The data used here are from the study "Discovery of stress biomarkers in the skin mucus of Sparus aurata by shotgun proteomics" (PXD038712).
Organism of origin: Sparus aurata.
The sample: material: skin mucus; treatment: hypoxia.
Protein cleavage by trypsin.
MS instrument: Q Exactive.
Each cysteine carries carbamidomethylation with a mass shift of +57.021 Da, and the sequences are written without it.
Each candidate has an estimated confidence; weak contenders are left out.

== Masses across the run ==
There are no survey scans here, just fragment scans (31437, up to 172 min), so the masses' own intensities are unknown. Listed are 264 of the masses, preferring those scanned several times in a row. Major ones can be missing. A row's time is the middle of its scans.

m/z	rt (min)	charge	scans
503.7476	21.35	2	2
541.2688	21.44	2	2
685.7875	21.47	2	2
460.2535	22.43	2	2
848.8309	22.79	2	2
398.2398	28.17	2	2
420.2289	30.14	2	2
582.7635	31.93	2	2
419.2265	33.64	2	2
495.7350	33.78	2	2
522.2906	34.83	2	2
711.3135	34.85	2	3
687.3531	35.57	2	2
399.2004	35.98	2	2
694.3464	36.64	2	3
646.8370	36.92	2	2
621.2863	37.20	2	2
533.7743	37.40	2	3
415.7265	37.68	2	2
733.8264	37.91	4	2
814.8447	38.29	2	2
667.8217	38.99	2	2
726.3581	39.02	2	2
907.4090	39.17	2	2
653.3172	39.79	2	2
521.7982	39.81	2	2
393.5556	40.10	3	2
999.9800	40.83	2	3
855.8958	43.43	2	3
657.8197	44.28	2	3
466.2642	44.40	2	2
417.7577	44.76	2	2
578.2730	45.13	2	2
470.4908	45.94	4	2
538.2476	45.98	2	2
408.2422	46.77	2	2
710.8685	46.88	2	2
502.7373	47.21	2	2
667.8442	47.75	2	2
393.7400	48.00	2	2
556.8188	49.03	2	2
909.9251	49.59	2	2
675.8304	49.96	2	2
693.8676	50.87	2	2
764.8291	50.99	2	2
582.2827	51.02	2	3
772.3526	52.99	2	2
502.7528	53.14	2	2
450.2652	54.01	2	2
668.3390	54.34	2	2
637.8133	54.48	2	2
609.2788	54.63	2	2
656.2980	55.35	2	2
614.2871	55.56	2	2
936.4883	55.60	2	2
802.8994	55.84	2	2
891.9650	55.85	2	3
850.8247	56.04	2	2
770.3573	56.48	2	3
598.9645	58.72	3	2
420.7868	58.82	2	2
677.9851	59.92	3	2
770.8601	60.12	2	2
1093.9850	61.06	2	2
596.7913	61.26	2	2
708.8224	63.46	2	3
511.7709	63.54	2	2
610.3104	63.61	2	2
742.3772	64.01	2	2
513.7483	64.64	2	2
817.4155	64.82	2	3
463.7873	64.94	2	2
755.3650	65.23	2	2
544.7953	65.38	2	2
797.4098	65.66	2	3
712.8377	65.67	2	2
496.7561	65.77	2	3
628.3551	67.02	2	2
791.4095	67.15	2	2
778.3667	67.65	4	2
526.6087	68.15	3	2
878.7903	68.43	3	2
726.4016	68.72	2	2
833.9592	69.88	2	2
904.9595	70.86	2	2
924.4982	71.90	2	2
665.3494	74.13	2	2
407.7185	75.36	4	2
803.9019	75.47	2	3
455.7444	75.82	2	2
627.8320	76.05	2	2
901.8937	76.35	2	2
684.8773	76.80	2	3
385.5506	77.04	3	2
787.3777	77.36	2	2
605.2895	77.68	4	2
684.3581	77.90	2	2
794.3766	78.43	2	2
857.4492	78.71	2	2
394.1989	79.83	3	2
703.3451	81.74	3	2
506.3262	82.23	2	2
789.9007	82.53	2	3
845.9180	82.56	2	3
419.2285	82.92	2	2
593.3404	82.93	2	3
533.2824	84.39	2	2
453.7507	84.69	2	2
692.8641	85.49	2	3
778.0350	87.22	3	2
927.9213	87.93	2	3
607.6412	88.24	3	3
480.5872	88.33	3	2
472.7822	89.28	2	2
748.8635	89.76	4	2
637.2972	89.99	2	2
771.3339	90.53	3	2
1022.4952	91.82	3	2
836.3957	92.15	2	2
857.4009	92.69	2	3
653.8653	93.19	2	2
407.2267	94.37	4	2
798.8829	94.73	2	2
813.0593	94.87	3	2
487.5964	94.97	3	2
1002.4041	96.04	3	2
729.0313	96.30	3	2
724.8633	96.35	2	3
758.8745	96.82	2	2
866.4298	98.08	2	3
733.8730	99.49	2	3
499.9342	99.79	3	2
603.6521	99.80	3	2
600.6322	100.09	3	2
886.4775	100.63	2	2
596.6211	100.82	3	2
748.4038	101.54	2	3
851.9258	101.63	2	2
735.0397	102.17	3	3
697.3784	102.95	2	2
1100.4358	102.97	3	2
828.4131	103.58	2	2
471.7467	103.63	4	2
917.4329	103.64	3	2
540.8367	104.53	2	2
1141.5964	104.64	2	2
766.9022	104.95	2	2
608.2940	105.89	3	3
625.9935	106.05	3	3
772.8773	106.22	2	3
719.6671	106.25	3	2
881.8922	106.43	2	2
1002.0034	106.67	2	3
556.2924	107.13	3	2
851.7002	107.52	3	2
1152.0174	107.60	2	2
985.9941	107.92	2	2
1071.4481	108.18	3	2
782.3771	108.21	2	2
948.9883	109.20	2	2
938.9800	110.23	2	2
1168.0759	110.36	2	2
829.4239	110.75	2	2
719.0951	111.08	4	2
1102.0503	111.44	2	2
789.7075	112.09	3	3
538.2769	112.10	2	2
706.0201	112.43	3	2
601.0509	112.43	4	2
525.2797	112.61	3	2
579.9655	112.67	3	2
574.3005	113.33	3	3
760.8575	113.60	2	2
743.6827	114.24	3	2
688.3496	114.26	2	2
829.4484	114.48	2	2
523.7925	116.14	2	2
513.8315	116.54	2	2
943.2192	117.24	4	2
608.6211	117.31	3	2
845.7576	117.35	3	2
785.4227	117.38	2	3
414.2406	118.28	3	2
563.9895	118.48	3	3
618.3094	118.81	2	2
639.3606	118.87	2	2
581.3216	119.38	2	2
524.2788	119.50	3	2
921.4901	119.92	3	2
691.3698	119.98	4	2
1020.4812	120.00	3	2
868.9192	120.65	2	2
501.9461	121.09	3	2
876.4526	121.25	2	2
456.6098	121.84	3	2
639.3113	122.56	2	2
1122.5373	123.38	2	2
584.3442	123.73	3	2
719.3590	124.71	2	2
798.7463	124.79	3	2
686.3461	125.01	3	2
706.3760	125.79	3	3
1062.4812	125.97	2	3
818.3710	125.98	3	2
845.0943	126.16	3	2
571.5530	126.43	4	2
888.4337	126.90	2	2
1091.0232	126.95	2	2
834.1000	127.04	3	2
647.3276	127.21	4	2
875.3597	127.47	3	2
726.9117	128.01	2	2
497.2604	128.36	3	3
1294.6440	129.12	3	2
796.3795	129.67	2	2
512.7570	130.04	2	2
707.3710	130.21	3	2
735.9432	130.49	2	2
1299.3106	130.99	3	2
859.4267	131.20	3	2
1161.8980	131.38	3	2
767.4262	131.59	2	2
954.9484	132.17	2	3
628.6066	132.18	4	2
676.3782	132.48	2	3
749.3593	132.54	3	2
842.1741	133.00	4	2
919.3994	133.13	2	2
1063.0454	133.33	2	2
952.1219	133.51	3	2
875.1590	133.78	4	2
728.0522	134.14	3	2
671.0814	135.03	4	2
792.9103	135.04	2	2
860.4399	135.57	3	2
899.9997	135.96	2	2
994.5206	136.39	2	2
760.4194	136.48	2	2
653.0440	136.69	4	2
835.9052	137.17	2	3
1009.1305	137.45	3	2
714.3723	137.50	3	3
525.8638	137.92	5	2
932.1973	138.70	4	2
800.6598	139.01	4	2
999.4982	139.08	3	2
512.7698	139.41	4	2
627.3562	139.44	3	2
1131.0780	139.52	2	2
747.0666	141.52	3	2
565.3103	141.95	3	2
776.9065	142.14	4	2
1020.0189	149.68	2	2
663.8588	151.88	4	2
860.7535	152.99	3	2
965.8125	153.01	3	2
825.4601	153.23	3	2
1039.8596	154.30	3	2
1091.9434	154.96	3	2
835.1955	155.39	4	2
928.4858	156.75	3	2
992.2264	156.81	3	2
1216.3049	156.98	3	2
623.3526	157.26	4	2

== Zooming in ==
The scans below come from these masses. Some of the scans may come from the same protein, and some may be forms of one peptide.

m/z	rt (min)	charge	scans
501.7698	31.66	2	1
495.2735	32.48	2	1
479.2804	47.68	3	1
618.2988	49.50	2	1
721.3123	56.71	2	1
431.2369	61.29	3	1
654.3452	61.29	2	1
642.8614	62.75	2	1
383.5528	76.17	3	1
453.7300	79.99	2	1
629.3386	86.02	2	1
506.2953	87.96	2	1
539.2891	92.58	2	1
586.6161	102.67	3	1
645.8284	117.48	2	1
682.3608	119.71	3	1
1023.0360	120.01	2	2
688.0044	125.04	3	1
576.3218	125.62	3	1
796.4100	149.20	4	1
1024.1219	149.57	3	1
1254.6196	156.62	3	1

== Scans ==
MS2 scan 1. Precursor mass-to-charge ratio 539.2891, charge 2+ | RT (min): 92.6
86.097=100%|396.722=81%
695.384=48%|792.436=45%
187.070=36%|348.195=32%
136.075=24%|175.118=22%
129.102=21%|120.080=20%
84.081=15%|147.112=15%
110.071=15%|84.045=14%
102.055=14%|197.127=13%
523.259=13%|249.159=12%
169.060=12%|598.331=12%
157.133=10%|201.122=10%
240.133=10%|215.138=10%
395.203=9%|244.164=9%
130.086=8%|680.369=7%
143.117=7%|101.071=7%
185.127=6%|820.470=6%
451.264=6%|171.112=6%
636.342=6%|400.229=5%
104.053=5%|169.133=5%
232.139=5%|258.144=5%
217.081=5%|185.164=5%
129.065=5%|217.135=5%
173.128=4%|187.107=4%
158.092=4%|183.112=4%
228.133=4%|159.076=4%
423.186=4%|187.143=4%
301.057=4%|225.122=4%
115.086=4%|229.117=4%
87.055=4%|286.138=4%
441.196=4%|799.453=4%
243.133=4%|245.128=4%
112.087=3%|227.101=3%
Interpreted peaks:
- imm. E-18, 84.05
- imm. L/I, 86.10
- a1, 102.06
- imm. R-17, 112.09
- imm. F, 120.08
- imm. Y, 136.08
- y1-17, 158.09
- a2, 159.08
- b2-18, 169.06
- internal-VP-28, 169.13
- y1, 175.12
- b2, 187.07
- internal-VP, 197.13
- internal-PF, 245.13
- a3, 258.14
- b3, 286.14
- y5^2, 348.20
- y6^2, 396.72
- y3, 451.26
- y4, 598.33
- y5, 695.38
- y6, 792.44
Shortlist: {"EGVPPFYIR": "confident, 99%"}
Protein: Eukaryotic translation initiation factor 3 subunit C (EIF3C, A0A671YKL5)

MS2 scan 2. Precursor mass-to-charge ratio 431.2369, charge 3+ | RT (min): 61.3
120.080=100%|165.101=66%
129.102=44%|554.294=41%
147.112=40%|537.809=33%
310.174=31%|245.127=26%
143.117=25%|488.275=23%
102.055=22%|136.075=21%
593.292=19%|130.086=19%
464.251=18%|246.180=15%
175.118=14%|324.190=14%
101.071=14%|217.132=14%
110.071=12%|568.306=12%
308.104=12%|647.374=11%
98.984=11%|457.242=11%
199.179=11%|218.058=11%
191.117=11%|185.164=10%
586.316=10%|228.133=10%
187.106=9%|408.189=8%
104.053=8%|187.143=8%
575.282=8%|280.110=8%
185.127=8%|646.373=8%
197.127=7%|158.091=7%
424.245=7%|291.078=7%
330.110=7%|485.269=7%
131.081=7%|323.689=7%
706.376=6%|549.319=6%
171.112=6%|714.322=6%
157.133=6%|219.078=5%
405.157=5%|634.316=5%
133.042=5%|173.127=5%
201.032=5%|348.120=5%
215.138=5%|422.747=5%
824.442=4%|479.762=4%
Interpreted peaks:
- imm. Q, 101.07
- imm. E, 102.06
- imm. M, 104.05
- y1-18, 129.10
- y1-17, 130.09
- y1, 147.11
- y2, 246.18
- y4, 464.25
- b4, 485.27
- b5-18, 568.31
- y5-18, 575.28
- b5, 586.32
- y5, 593.29
- y6, 706.38
Shortlist: {"KVQETLESMVK": "confident, 99%"}
Protein: 5'-nucleotidase (NT5C3B, A0A671XPD1)

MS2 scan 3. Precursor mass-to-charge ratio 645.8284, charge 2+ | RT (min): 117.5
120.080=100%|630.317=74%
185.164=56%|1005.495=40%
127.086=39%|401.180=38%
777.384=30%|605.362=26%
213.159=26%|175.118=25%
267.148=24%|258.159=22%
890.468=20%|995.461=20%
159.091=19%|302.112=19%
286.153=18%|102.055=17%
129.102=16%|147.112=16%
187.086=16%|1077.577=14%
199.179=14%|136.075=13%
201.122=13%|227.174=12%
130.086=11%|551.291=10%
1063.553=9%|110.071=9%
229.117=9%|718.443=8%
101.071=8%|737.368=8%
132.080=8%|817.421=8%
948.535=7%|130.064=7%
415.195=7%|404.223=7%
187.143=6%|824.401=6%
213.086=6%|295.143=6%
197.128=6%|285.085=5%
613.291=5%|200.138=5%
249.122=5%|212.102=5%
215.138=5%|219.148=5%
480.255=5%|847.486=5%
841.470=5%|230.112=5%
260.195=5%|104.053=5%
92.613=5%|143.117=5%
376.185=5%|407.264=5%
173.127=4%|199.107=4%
Interpreted peaks:
- imm. Q, 101.07
- imm. E, 102.06
- imm. F, 120.08
- imm. W, 159.09
- y1, 175.12
- internal-DL-28, 201.12
- internal-TQ-18, 212.10
- internal-DL, 229.12
- internal-TQ, 230.11
- a2, 258.16
- b2, 286.15
- internal-WD, 302.11
- internal-DLF, 376.19
- b3, 401.18
- y3, 404.22
- internal-WDL, 415.20
- y5-17, 613.29
- y5, 630.32
- y6, 777.38
- y7, 890.47
- y8, 1005.50
Shortlist: {"VWDLFPETQR": "confident, 99%"}
Protein: Eukaryotic translation initiation factor 3 subunit C (EIF3C, A0A671YKL5)
Another precursor seems to contribute: LVETELPTFLK, 2+, precursor 645.37. Ions: y1 147.11, b2 213.16, y2 260.20, y3 407.26, y5 605.36, y6 718.44, y7 847.49, y8 948.54, y9 1077.58

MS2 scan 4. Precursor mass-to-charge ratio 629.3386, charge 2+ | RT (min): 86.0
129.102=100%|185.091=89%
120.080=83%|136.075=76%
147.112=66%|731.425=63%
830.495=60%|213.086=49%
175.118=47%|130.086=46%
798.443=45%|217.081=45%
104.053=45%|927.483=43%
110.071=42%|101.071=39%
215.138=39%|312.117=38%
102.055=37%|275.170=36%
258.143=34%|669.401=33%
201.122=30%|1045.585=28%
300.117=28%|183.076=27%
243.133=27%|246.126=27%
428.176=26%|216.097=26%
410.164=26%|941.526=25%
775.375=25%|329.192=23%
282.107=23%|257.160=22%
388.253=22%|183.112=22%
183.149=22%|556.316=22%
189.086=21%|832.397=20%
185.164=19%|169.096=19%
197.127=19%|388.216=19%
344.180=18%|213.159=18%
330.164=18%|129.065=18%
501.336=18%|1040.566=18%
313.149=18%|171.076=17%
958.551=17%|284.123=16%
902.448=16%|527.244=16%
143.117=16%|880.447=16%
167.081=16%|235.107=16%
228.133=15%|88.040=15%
Interpreted peaks:
- a1, 88.04
- imm. Q, 101.07
- imm. E, 102.06
- y1-18, 129.10
- y1-17, 130.09
- y1, 147.11
- a2, 185.09
- b2, 213.09
- y2-18, 257.16
- y2-17, 258.14
- y2, 275.17
- b3-18, 282.11
- b3, 300.12
- internal-PSQ, 313.15
- internal-VTE, 330.16
- internal-TEL, 344.18
- y3, 388.25
- b4-18, 410.16
- b4, 428.18
- y4, 501.34
- b5, 527.24
- y6, 731.43
- y7, 830.50
- y8-17, 941.53
- y8, 958.55
- y9, 1045.59
Shortlist: {"DPSQVTELLQK": "confident, 99%"}
Protein: GTPase IMAP family member 7-like (LOC115591705, A0A671V9X4)

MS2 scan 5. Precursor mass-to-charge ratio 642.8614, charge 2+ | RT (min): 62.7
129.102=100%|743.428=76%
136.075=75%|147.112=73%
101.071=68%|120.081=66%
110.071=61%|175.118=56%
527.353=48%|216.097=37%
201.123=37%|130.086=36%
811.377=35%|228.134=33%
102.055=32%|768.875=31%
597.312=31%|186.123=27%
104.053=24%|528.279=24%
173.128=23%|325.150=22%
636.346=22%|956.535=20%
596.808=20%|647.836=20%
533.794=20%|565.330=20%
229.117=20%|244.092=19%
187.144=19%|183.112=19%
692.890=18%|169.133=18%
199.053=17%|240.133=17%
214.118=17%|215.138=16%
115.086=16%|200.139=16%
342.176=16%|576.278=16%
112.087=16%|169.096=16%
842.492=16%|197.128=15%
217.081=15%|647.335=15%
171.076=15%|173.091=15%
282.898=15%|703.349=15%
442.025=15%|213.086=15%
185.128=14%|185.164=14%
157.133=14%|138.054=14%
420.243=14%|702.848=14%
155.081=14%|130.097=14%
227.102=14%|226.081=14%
Interpreted peaks:
- imm. Q, 101.07
- imm. E, 102.06
- y1-18, 129.10
- y1-17, 130.09
- y1, 147.11
- a2, 173.13
- b2-18, 183.11
- b2, 201.12
- internal-QNV, 342.18
- y5, 527.35
- y10-18^2, 533.79
- y7, 743.43
- y8, 842.49
- y9, 956.54
Shortlist: {"LSQNVSEPLGLK": "confident, 99%"}
Protein: Ribonuclease P/MRP 38 subunit (RPP38, A0A671UQM3)

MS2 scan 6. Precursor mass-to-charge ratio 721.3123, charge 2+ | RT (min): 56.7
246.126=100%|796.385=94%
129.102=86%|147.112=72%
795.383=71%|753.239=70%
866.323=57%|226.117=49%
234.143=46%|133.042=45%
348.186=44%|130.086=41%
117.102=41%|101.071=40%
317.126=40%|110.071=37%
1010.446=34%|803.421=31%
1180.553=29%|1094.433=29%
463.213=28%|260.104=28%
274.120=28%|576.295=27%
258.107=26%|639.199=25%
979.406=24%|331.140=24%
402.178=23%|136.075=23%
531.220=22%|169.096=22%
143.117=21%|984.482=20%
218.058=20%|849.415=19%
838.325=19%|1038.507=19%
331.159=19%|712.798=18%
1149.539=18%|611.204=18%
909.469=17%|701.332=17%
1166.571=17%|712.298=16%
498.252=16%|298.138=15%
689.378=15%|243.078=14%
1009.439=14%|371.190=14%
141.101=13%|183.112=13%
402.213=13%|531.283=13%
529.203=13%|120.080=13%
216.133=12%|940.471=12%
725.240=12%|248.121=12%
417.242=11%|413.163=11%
Interpreted peaks: no ion series assigned
Shortlist: none found

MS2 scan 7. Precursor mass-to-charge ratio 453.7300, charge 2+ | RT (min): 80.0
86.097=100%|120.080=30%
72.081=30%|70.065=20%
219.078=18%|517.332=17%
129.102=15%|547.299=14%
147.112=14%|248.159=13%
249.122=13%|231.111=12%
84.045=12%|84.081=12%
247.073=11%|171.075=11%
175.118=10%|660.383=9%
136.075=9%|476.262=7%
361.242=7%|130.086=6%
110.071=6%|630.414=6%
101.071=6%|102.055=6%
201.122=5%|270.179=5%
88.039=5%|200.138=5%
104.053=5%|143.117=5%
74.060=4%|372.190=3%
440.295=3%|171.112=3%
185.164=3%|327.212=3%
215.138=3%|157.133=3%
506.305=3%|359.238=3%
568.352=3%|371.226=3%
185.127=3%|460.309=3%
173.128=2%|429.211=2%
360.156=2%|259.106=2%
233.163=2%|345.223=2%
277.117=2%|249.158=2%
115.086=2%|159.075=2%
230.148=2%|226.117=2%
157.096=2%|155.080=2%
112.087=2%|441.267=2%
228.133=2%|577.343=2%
Interpreted peaks:
- imm. V, 72.08
- imm. L/I, 86.10
- a1, 88.04
- imm. M, 104.05
- imm. R-17, 112.09
- internal-AV-28, 143.12
- internal-LA-28, 157.13
- internal-AV, 171.11
- y1, 175.12
- internal-LA, 185.13
- a2, 219.08
- b2, 247.07
- y3-18, 327.21
- y3, 345.22
- b3, 360.16
- y4, 476.26
- y5, 547.30
- y6, 660.38
Shortlist: {"DMLAMAVR": "likely, 75%", "something unlisted": "unlikely, 25%"}
Protein: 5'-nucleotidase (NT5C3B, A0A671XPD1), if the peptide is right
Another precursor seems to contribute: EFLGVITK, 2+, precursor 453.77. Ions: y1 147.11, y2 248.16, b2 277.12, y3 361.24, y4 460.31, y5 517.33, y6 630.41

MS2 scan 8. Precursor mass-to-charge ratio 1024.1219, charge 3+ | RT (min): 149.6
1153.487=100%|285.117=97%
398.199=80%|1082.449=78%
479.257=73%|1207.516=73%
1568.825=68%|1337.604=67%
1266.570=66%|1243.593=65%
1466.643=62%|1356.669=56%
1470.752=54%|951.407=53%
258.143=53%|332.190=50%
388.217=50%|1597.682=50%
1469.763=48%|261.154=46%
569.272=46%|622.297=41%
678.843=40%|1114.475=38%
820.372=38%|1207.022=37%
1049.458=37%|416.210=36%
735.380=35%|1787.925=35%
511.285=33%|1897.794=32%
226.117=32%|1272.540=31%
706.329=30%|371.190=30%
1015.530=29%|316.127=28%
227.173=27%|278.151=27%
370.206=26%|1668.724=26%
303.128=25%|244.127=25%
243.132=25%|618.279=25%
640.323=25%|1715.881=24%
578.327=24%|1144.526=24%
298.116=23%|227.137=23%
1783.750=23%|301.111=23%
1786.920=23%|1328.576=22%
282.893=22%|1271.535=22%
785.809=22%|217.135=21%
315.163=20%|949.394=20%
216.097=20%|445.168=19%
Interpreted peaks:
- internal-ASG, 216.10
- internal-LL, 227.17
- internal-LE, 243.13
- internal-SGL, 258.14
- y2, 278.15
- b4-18, 285.12
- internal-EW-18, 298.12
- internal-NDA, 301.11
- b4, 303.13
- internal-SIN, 315.16
- internal-EW, 316.13
- a5, 388.22
- b5-18, 398.20
- b5, 416.21
- internal-EWE, 445.17
- b6-18, 511.29
- y4, 569.27
- b7-18, 640.32
- y5, 706.33
- y6, 820.37
- y16^2, 949.39
- y7, 951.41
- y18^2, 1049.46
- y8, 1082.45
- y9, 1153.49
- y20^2, 1207.02
- y20^2+i, 1207.52
- y10, 1266.57
- y21^2, 1271.54
- y11, 1337.60
- y12, 1466.64
- y13, 1597.68
- y14, 1668.72
- y15, 1783.75
- y16, 1897.79
Shortlist: {"SASGLLEWESINDAMEALAMMNHYQMK": "probable, 90%"}
Protein: Heterogeneous nuclear ribonucleoprotein L (HNRNPL, A0A671URG9)

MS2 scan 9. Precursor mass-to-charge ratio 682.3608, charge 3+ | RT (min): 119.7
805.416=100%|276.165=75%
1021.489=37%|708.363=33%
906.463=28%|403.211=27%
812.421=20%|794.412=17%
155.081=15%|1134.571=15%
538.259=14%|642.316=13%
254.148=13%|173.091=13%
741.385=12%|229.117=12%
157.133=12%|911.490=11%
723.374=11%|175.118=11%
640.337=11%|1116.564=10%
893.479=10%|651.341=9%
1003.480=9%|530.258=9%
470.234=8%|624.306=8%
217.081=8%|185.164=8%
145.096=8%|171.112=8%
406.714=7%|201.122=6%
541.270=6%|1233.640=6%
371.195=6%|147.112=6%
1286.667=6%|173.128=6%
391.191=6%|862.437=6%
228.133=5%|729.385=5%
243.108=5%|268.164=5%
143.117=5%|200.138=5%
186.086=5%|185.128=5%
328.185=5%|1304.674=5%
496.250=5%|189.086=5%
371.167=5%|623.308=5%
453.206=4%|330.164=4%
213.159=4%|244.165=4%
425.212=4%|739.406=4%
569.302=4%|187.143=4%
Interpreted peaks:
- internal-VA-28, 143.12
- a2, 145.10
- b2-18, 155.08
- internal-VA, 171.11
- b2, 173.09
- internal-TV-28, 173.13
- y1, 175.12
- internal-VI-28, 185.16
- internal-GQ, 186.09
- internal-DT-28, 189.09
- internal-QV-28, 200.14
- internal-TV, 201.12
- internal-VI, 213.16
- internal-DT, 217.08
- internal-QV, 228.13
- internal-ID, 229.12
- internal-GGQ, 243.11
- a3, 244.17
- b3-18, 254.15
- internal-PGL, 268.16
- y2, 276.17
- internal-VID, 328.19
- internal-IDT, 330.16
- internal-GGQQ, 371.17
- y3, 391.19
- y7^2, 403.21
- b6-18, 496.25
- internal-PGLFD, 530.26
- y4, 538.26
- b7-18, 624.31
- b7, 642.32
- y5, 651.34
- y6, 708.36
- b8-18, 723.37
- b8, 741.39
- b9-18, 794.41
- y7, 805.42
- b9, 812.42
- b10-18, 893.48
- y8, 906.46
- b10, 911.49
- y9-18, 1003.48
- y9, 1021.49
- y10-18, 1116.56
- y10, 1134.57
- y11, 1233.64
- y12-18, 1286.67
- y12, 1304.67
Shortlist: {"ATVGGQQVAVIDTPGLFDTR": "confident, 99%"}
Protein: GTPase IMAP family member 7-like (LOC115591705, A0A671V9X4)

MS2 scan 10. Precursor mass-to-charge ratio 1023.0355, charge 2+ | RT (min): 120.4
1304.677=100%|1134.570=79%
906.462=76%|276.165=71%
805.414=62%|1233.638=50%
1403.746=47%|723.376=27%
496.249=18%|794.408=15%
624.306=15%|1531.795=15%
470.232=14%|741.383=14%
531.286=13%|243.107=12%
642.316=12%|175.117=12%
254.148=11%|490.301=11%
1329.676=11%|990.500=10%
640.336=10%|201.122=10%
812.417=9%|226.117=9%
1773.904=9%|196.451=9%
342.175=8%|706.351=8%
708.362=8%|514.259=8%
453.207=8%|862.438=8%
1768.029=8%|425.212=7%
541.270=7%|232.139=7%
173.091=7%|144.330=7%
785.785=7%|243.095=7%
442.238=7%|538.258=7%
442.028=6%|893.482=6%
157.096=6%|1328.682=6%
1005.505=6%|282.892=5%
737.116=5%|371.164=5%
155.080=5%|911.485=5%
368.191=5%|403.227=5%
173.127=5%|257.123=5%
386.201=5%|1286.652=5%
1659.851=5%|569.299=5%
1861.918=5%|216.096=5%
Same neutral mass as scan 9, at another charge. Shared peaks include scan 9's y2, y4, y6, y7, y8, y10, y11 and y12.
Interpreted peaks:
- b2-18, 155.08
- internal-VG, 157.10
- b2, 173.09
- internal-TV-28, 173.13
- y1, 175.12
- internal-TV, 201.12
- internal-GGQ, 243.11
- b3-18, 254.15
- internal-QQ, 257.12
- y2, 276.17
- internal-VGGQ, 342.18
- b5-18, 368.19
- internal-GGQQ, 371.16
- b5, 386.20
- b6-18, 496.25
- b6, 514.26
- y4, 538.26
- b7-18, 624.31
- b7, 642.32
- y6, 708.36
- b8-18, 723.38
- b8, 741.38
- b9-18, 794.41
- y7, 805.41
- b9, 812.42
- b10-18, 893.48
- y8, 906.46
- b10, 911.49
- y10, 1134.57
- y11, 1233.64
- y12, 1304.68
- y13, 1403.75
- y14, 1531.80
- y15, 1659.85
- y17, 1773.90
Shortlist: {"ATVGGQQVAVIDTPGLFDTR": "confident, 99%"}
Protein: GTPase IMAP family member 7-like (LOC115591705, A0A671V9X4)

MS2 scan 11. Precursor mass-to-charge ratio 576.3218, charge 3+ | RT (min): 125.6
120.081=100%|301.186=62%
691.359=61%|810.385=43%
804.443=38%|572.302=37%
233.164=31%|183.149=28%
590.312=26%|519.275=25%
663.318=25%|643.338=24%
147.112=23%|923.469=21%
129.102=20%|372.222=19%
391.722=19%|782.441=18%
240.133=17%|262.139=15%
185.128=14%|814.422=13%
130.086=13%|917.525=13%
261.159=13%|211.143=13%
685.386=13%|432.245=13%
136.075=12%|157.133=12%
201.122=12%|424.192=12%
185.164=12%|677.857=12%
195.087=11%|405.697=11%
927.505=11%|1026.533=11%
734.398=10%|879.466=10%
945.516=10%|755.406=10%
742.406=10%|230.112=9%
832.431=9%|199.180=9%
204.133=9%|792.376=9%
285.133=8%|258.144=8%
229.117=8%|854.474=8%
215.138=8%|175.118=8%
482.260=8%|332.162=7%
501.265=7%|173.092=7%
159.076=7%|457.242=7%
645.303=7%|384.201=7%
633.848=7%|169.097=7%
Interpreted peaks:
- imm. F, 120.08
- y1-18, 129.10
- y1-17, 130.09
- y1, 147.11
- y2, 204.13
- a2, 233.16
- b2, 261.16
- y3, 301.19
- y4, 372.22
- internal-VFH, 384.20
- y8^2, 391.72
- internal-PIAEA, 482.26
- y5, 501.27
- y6, 572.30
- y7, 685.39
- y8, 782.44
- a7, 804.44
- b7-18, 814.42
- b7, 832.43
- a8, 917.53
- b8-18, 927.51
- b8, 945.52
Shortlist: {"LFVFHTSLPIAEAPGK": "confident, 99%"}
Protein: SEC24 homolog C, COPII coat complex component (sec24c, A0A671WJJ9)

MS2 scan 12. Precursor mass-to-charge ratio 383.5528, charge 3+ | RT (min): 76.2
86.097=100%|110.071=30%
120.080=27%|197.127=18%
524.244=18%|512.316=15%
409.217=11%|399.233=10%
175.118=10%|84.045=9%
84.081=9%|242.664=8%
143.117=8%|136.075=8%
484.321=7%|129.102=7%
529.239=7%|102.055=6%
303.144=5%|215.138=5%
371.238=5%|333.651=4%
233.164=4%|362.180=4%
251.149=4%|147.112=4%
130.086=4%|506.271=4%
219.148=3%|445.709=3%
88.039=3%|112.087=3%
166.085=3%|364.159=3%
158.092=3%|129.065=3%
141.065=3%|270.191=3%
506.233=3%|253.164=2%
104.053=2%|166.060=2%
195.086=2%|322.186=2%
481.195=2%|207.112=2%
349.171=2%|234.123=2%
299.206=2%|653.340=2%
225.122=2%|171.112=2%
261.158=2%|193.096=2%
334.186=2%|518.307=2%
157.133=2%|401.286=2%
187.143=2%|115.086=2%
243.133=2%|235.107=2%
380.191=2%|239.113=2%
Interpreted peaks:
- imm. E-18, 84.05
- imm. L/I, 86.10
- imm. D, 88.04
- imm. E, 102.06
- imm. R-17, 112.09
- imm. F, 120.08
- y1-17, 158.09
- y1, 175.12
- internal-SF-28, 207.11
- internal-EI-28, 215.14
- internal-EI-18, 225.12
- internal-SF, 235.11
- internal-EI, 243.13
- b2-17, 253.16
- b2, 270.19
- y2, 322.19
- a3, 371.24
- b3, 399.23
- y3, 409.22
- a4, 484.32
- y4-18, 506.23
- b4, 512.32
- y4, 524.24
Shortlist: {"LREIIDSFR": "confident, 99%"}
Protein: SEC24 homolog C, COPII coat complex component (sec24c, A0A671WJJ9)

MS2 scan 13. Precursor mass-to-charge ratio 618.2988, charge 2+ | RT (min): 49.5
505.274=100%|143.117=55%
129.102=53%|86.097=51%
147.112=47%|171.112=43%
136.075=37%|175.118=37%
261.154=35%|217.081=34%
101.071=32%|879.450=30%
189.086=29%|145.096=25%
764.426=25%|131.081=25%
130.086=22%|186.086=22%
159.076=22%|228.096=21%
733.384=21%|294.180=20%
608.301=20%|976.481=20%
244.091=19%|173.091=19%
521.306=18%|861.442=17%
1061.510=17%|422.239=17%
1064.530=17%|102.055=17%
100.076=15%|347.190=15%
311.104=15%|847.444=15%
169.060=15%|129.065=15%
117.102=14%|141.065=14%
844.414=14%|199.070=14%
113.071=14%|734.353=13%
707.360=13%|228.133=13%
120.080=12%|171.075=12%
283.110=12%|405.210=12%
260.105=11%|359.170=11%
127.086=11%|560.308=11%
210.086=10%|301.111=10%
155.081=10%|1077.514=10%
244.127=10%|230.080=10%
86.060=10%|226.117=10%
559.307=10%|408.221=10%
Interpreted peaks:
- imm. L/I, 86.10
- imm. Q, 101.07
- imm. E, 102.06
- imm. F, 120.08
- y1-18, 129.10
- y1-17, 130.09
- a2, 131.08
- b2-18, 141.07
- y1, 147.11
- b2, 159.08
- b3-18, 228.10
- y2-17, 244.13
- y2, 261.15
- internal-PFN, 359.17
- y3, 408.22
- y4, 505.27
- y6, 733.38
- y7-17, 844.41
- y7, 861.44
- y9, 1077.51
Shortlist: {"GTSEQDLPFNK": "confident, 99%"}
Protein: Tyrosine-protein kinase (CSK, A0A671WV05)

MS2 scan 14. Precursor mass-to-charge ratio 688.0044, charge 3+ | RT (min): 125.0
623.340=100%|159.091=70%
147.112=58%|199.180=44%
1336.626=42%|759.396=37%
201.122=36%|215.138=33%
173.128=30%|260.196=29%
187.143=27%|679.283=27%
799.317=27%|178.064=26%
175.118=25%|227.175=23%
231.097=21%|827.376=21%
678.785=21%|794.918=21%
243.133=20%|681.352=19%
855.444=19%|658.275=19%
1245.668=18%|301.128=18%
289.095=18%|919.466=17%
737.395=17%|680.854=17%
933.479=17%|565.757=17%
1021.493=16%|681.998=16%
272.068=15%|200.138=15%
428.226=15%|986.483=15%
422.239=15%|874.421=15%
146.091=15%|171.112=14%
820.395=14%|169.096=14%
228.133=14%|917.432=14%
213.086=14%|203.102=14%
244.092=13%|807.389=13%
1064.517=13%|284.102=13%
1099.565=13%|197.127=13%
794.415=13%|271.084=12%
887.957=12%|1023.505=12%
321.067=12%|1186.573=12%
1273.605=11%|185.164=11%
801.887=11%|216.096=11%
Interpreted peaks:
- y1, 147.11
- imm. W, 159.09
- y2, 260.20
- b2-18, 271.08
- b2-17, 272.07
- b2, 289.10
- y11^2, 623.34
- y12^2, 680.85
- y12^2+i, 681.35
- precursor-18^3, 682.00
- y13^2, 737.40
- y14^2, 794.42
- y14^2+i, 794.92
- b6-18, 799.32
- b14-18^2, 827.38
- y11, 1245.67
Shortlist: {"QCWNLDPAARPSFQMLK": "probable, 90%"}
Protein: Tyrosine-protein kinase (CSK, A0A671WV05)

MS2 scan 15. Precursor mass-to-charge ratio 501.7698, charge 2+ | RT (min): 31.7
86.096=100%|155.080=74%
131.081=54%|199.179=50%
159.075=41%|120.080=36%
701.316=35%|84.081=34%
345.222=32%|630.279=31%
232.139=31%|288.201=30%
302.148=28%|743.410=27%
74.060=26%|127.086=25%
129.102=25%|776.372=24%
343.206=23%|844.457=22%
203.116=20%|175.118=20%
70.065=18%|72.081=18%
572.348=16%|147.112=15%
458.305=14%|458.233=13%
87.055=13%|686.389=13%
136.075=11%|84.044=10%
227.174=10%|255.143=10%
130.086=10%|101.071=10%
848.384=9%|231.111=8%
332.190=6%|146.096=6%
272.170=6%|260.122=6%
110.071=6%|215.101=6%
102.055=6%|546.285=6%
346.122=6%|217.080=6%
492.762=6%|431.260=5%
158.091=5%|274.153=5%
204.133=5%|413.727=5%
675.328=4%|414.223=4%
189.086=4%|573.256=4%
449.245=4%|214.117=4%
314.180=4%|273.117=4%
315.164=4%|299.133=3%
Interpreted peaks:
- imm. T, 74.06
- imm. L/I, 86.10
- imm. N, 87.06
- a2, 131.08
- y1-17, 158.09
- b2, 159.08
- y1, 175.12
- y2, 232.14
- b3, 260.12
- internal-TGN, 273.12
- b4-18, 299.13
- y3, 345.22
- y8-18^2, 413.73
- y8-17^2, 414.22
- y9-18^2, 449.25
- y4, 458.31
- precursor-18^2, 492.76
- y5, 572.35
- y6, 686.39
- y7, 743.41
- y8, 844.46
Shortlist: {"SATGNNILGR": "confident, 99%"}
Protein: a variant or close relative of GTPase IMAP family member 7-like (LOC115591705, A0A671V9X4)

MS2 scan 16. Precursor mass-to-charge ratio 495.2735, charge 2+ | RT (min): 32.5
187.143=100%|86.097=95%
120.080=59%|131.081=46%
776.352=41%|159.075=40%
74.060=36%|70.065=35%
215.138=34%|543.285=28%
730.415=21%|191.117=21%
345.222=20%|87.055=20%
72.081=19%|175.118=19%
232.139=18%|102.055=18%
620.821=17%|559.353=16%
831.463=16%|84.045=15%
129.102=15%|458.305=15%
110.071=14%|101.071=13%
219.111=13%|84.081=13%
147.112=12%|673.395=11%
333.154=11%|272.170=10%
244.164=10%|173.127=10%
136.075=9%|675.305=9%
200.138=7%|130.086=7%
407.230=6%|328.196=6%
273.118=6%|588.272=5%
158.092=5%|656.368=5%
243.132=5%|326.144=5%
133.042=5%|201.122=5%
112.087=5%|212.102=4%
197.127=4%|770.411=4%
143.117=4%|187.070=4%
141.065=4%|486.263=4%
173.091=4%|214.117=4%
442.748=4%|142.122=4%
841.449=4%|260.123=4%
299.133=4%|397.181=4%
Interpreted peaks:
- imm. T, 74.06
- imm. L/I, 86.10
- imm. N, 87.06
- imm. R-17, 112.09
- a2, 131.08
- b2-18, 141.07
- y1-17, 158.09
- b2, 159.08
- y1, 175.12
- y2, 232.14
- b3, 260.12
- internal-TGN, 273.12
- b4-18, 299.13
- y3-17, 328.20
- y3, 345.22
- y8-18^2, 407.23
- y9-18^2, 442.75
- y4, 458.31
- precursor-18^2, 486.26
- y5, 559.35
- y6-17, 656.37
- y6, 673.40
- y7, 730.42
- y8, 831.46
Shortlist: {"SATGNTILGR": "confident, 99%"}
Protein: a variant or close relative of GTPase IMAP family member 7-like (LOC115591705, A0A671V9X4)

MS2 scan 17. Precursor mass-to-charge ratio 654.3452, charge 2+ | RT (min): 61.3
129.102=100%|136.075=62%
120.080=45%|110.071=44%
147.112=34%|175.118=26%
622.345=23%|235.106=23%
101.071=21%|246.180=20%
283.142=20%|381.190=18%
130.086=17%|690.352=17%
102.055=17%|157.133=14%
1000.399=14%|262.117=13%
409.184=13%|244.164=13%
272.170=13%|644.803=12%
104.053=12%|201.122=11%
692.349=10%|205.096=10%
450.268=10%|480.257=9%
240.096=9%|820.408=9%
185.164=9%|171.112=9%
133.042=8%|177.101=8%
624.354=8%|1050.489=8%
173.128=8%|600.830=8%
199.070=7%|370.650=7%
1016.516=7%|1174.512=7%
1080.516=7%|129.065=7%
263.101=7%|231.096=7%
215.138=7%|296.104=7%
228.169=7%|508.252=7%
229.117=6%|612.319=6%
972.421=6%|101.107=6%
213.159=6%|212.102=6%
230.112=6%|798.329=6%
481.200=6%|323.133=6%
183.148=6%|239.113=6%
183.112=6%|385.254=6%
Interpreted peaks:
- imm. Q, 101.07
- a1, 101.11
- imm. E, 102.06
- imm. M, 104.05
- y1-18, 129.10
- y1-17, 130.09
- y1, 147.11
- b2, 228.17
- y2, 246.18
- precursor-64^2, 622.35
- y9-64, 1016.52
- y9, 1080.52
Shortlist: {"KVQETLESM(ox)VK": "probable, 90%"}
Protein: 5'-nucleotidase (NT5C3B, A0A671XPD1)

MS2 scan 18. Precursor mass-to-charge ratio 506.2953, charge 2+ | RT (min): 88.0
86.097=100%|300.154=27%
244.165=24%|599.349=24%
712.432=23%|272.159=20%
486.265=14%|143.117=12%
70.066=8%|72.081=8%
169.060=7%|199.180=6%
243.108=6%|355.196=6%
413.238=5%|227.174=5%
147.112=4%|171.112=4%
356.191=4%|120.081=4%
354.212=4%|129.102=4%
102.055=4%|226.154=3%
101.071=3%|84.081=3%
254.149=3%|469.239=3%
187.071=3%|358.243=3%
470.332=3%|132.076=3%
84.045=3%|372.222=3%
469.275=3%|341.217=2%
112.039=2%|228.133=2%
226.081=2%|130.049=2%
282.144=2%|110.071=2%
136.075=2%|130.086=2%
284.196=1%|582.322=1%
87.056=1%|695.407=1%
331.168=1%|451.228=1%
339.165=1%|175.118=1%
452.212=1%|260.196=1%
Interpreted peaks:
- imm. P, 70.07
- imm. K-17, 84.08
- y1-18, 129.10
- y1-17, 130.09
- y1, 147.11
- a2, 171.11
- b5-18^2, 254.15
- a3, 272.16
- b3-18, 282.14
- b3, 300.15
- y5-18, 469.28
- y7-17, 695.41
- y7, 712.43
Shortlist: {"TPTPKTPAAK": "unlikely, 35%", "something unlisted": "likely, 65%"}
Protein: Transcription initiation factor TFIID subunit 3 (TAF3, A0A671VDW5), if the peptide is right

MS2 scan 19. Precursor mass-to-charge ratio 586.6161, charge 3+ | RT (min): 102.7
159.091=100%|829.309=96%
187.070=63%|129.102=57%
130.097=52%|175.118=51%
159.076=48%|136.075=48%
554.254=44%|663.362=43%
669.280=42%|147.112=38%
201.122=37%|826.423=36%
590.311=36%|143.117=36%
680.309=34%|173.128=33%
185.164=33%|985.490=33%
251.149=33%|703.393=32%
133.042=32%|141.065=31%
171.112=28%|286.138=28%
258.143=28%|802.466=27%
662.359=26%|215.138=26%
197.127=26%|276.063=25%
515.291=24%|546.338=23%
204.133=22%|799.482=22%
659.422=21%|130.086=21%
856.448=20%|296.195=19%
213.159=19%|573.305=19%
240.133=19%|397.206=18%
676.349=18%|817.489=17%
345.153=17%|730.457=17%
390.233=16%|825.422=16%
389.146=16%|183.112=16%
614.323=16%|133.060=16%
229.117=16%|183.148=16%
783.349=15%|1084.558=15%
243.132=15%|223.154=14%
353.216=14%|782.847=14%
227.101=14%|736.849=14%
Interpreted peaks:
- y1-18, 129.10
- y1-17, 130.09
- imm. C(cam), 133.04
- y1, 147.11
- a2, 159.08
- b2, 187.07
- y2, 204.13
- a3, 258.14
- b3, 286.14
- internal-IDC, 389.15
- y4, 390.23
- y6, 614.32
- y12^2, 680.31
- y13^2, 736.85
- y8, 856.45
- y9, 985.49
- y10, 1084.56
Shortlist: {"GEVIDCVEELSHSVGK": "confident, 99%"}
Protein: Conserved oligomeric Golgi complex subunit 7 (COG7, A0A671WGS4)

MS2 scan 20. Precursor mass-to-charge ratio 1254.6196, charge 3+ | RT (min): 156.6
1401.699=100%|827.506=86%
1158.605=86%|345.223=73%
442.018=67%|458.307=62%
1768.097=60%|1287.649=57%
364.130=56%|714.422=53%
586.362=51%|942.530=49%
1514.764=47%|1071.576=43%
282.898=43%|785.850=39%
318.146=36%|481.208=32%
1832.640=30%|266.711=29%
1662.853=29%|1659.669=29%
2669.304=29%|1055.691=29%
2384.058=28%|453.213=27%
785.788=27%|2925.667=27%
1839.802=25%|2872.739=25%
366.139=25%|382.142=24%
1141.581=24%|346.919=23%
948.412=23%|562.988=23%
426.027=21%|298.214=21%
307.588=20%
Interpreted peaks:
- internal-SMV, 318.15
- y3, 345.22
- b3-18, 364.13
- b3, 382.14
- a4, 453.21
- y4, 458.31
- b4, 481.21
- y5, 586.36
- y6, 714.42
- y7, 827.51
- y8, 942.53
- y9, 1071.58
- y10-17, 1141.58
- y10, 1158.61
- y11, 1287.65
- y12, 1401.70
- y13, 1514.76
Shortlist: {"YSMVLFTGGDLLEDSTIQEFLNESEDLQQLVAR as its M+1 isotope": "probable, 90%"}
Protein: GTPase IMAP family member 7-like (LOC115591705, A0A671V9X4)

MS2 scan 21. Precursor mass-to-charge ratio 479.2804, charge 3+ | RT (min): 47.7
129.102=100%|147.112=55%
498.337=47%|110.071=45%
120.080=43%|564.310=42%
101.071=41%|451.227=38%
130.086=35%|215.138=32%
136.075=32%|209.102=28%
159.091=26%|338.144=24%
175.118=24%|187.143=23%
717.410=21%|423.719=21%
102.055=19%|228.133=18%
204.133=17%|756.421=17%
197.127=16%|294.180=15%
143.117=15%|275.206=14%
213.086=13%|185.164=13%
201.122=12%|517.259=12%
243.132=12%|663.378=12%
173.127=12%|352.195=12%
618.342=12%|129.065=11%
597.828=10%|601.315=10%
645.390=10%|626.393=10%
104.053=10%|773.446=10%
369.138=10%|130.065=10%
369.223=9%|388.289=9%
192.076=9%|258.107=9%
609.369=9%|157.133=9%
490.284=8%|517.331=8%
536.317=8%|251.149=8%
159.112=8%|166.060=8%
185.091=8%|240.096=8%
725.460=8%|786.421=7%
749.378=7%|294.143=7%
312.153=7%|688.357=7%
Interpreted peaks:
- imm. Q, 101.07
- imm. E, 102.06
- imm. H, 110.07
- y1-18, 129.10
- y1-17, 130.09
- y1, 147.11
- b2, 209.10
- y2, 275.21
- b3, 338.14
- y3, 388.29
- b4, 451.23
- y4, 517.33
- a5, 536.32
- b5, 564.31
- y5, 645.39
- b6, 663.38
- y6-17, 756.42
- y6, 773.45
Shortlist: {"AHELLVQQEIKK": "confident, 99%"}
Protein: 5'-nucleotidase (NT5C3B, A0A671XPD1)

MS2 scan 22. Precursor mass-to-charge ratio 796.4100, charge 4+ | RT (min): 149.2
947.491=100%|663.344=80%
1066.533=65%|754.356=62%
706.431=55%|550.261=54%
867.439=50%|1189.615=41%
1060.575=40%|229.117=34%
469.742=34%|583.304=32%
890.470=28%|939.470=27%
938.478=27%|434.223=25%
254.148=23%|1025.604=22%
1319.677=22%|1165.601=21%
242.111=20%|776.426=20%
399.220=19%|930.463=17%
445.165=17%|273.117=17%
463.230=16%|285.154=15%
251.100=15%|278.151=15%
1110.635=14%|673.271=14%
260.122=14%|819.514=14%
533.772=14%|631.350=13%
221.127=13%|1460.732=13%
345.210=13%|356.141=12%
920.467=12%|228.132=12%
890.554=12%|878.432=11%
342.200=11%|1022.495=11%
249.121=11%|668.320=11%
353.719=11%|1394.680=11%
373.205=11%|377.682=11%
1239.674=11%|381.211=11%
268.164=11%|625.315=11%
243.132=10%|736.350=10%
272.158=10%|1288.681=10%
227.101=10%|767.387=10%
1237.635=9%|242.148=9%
Interpreted peaks:
- internal-PE, 227.10
- internal-QV, 228.13
- internal-VE, 229.12
- internal-EI, 243.13
- internal-VAT-18, 254.15
- internal-VAT, 272.16
- internal-SAN, 273.12
- y2, 278.15
- internal-IGN, 285.15
- internal-VEI, 342.20
- internal-PEE, 356.14
- internal-ATIS, 373.21
- b4-18, 381.21
- b4, 399.22
- y4, 463.23
- y5, 550.26
- b6, 625.32
- y6, 663.34
- internal-PEEIAQ, 668.32
- b7-18, 736.35
- b7, 754.36
- y7, 776.43
- b8, 867.44
- y8, 890.47
- b9-18, 920.47
- y9-17, 930.46
- b9, 938.48
- y9, 947.49
- y10, 1060.58
- b10, 1066.53
- b11, 1165.60
- y11, 1189.62
- y12, 1288.68
- b13-18, 1319.68
- y14, 1460.73
Shortlist: {"PVTTPEEIAQVATISANGDVEIGNIISNAMK": "confident, 99%"}
Protein: 60 kDa heat shock protein, mitochondrial (HSPD1, A0A671YK64)

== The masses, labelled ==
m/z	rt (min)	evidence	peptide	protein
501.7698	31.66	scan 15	SATGNNILGR	a variant or close relative of GTPase IMAP family member 7-like (A0A671V9X4)
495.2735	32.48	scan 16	SATGNTILGR	a variant or close relative of GTPase IMAP family member 7-like (A0A671V9X4)
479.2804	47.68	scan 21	AHELLVQQEIKK	NT5C3B
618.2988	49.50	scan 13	GTSEQDLPFNK	CSK
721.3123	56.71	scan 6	unknown	-
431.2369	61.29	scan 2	KVQETLESMVK	NT5C3B
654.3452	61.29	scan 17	KVQETLESM(ox)VK	NT5C3B
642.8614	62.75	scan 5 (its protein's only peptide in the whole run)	LSQNVSEPLGLK	RPP38 (rests on one peptide)
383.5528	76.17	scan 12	LREIIDSFR	sec24c
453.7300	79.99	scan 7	DMLAMAVR (uncertain)	NT5C3B, if the peptide is right
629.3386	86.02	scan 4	DPSQVTELLQK	GTPase IMAP family member 7-like (A0A671V9X4)
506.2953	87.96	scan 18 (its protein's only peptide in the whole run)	TPTPKTPAAK (only a guess)	TAF3, if the peptide is right (rests on one peptide)
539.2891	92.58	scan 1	EGVPPFYIR	EIF3C
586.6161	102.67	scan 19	GEVIDCVEELSHSVGK	COG7
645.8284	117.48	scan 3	VWDLFPETQR	EIF3C
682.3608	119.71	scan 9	ATVGGQQVAVIDTPGLFDTR	GTPase IMAP family member 7-like (A0A671V9X4)
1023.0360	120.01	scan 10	ATVGGQQVAVIDTPGLFDTR	GTPase IMAP family member 7-like (A0A671V9X4)
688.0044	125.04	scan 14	QCWNLDPAARPSFQMLK	CSK
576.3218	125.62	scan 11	LFVFHTSLPIAEAPGK	sec24c
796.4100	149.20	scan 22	PVTTPEEIAQVATISANGDVEIGNIISNAMK	HSPD1
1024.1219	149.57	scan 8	SASGLLEWESINDAMEALAMMNHYQMK	HNRNPL
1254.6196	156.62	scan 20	YSMVLFTGGDLLEDSTIQEFLNESEDLQQLVAR as its M+1 isotope	GTPase IMAP family member 7-like (A0A671V9X4)

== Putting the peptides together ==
- Scans 1 and 3: 2 peptides of Eukaryotic translation initiation factor 3 subunit C (EIF3C, A0A671YKL5). These scans cover residues 99-107 and 763-772 of its 941 residues.
- Scans 2, 17 and 21: 2 peptides of 5'-nucleotidase (NT5C3B, A0A671XPD1). These scans cover residues 24-34 and 113-124 of its 296 residues. Scan 7 may belong here too.
- Scans 4, 9, 10, 15, 16 and 20: 5 peptides of GTPase IMAP family member 7-like (LOC115591705, A0A671V9X4) or of its close relatives.
- Scans 11 and 12: 2 peptides of SEC24 homolog C, COPII coat complex component (sec24c, A0A671WJJ9). These scans cover residues 802-817 and 1193-1201 of its 1278 residues.
- Scans 13 and 14: 2 peptides of Tyrosine-protein kinase (CSK, A0A671WV05). These scans cover residues 29-39 and 428-444 of its 458 residues.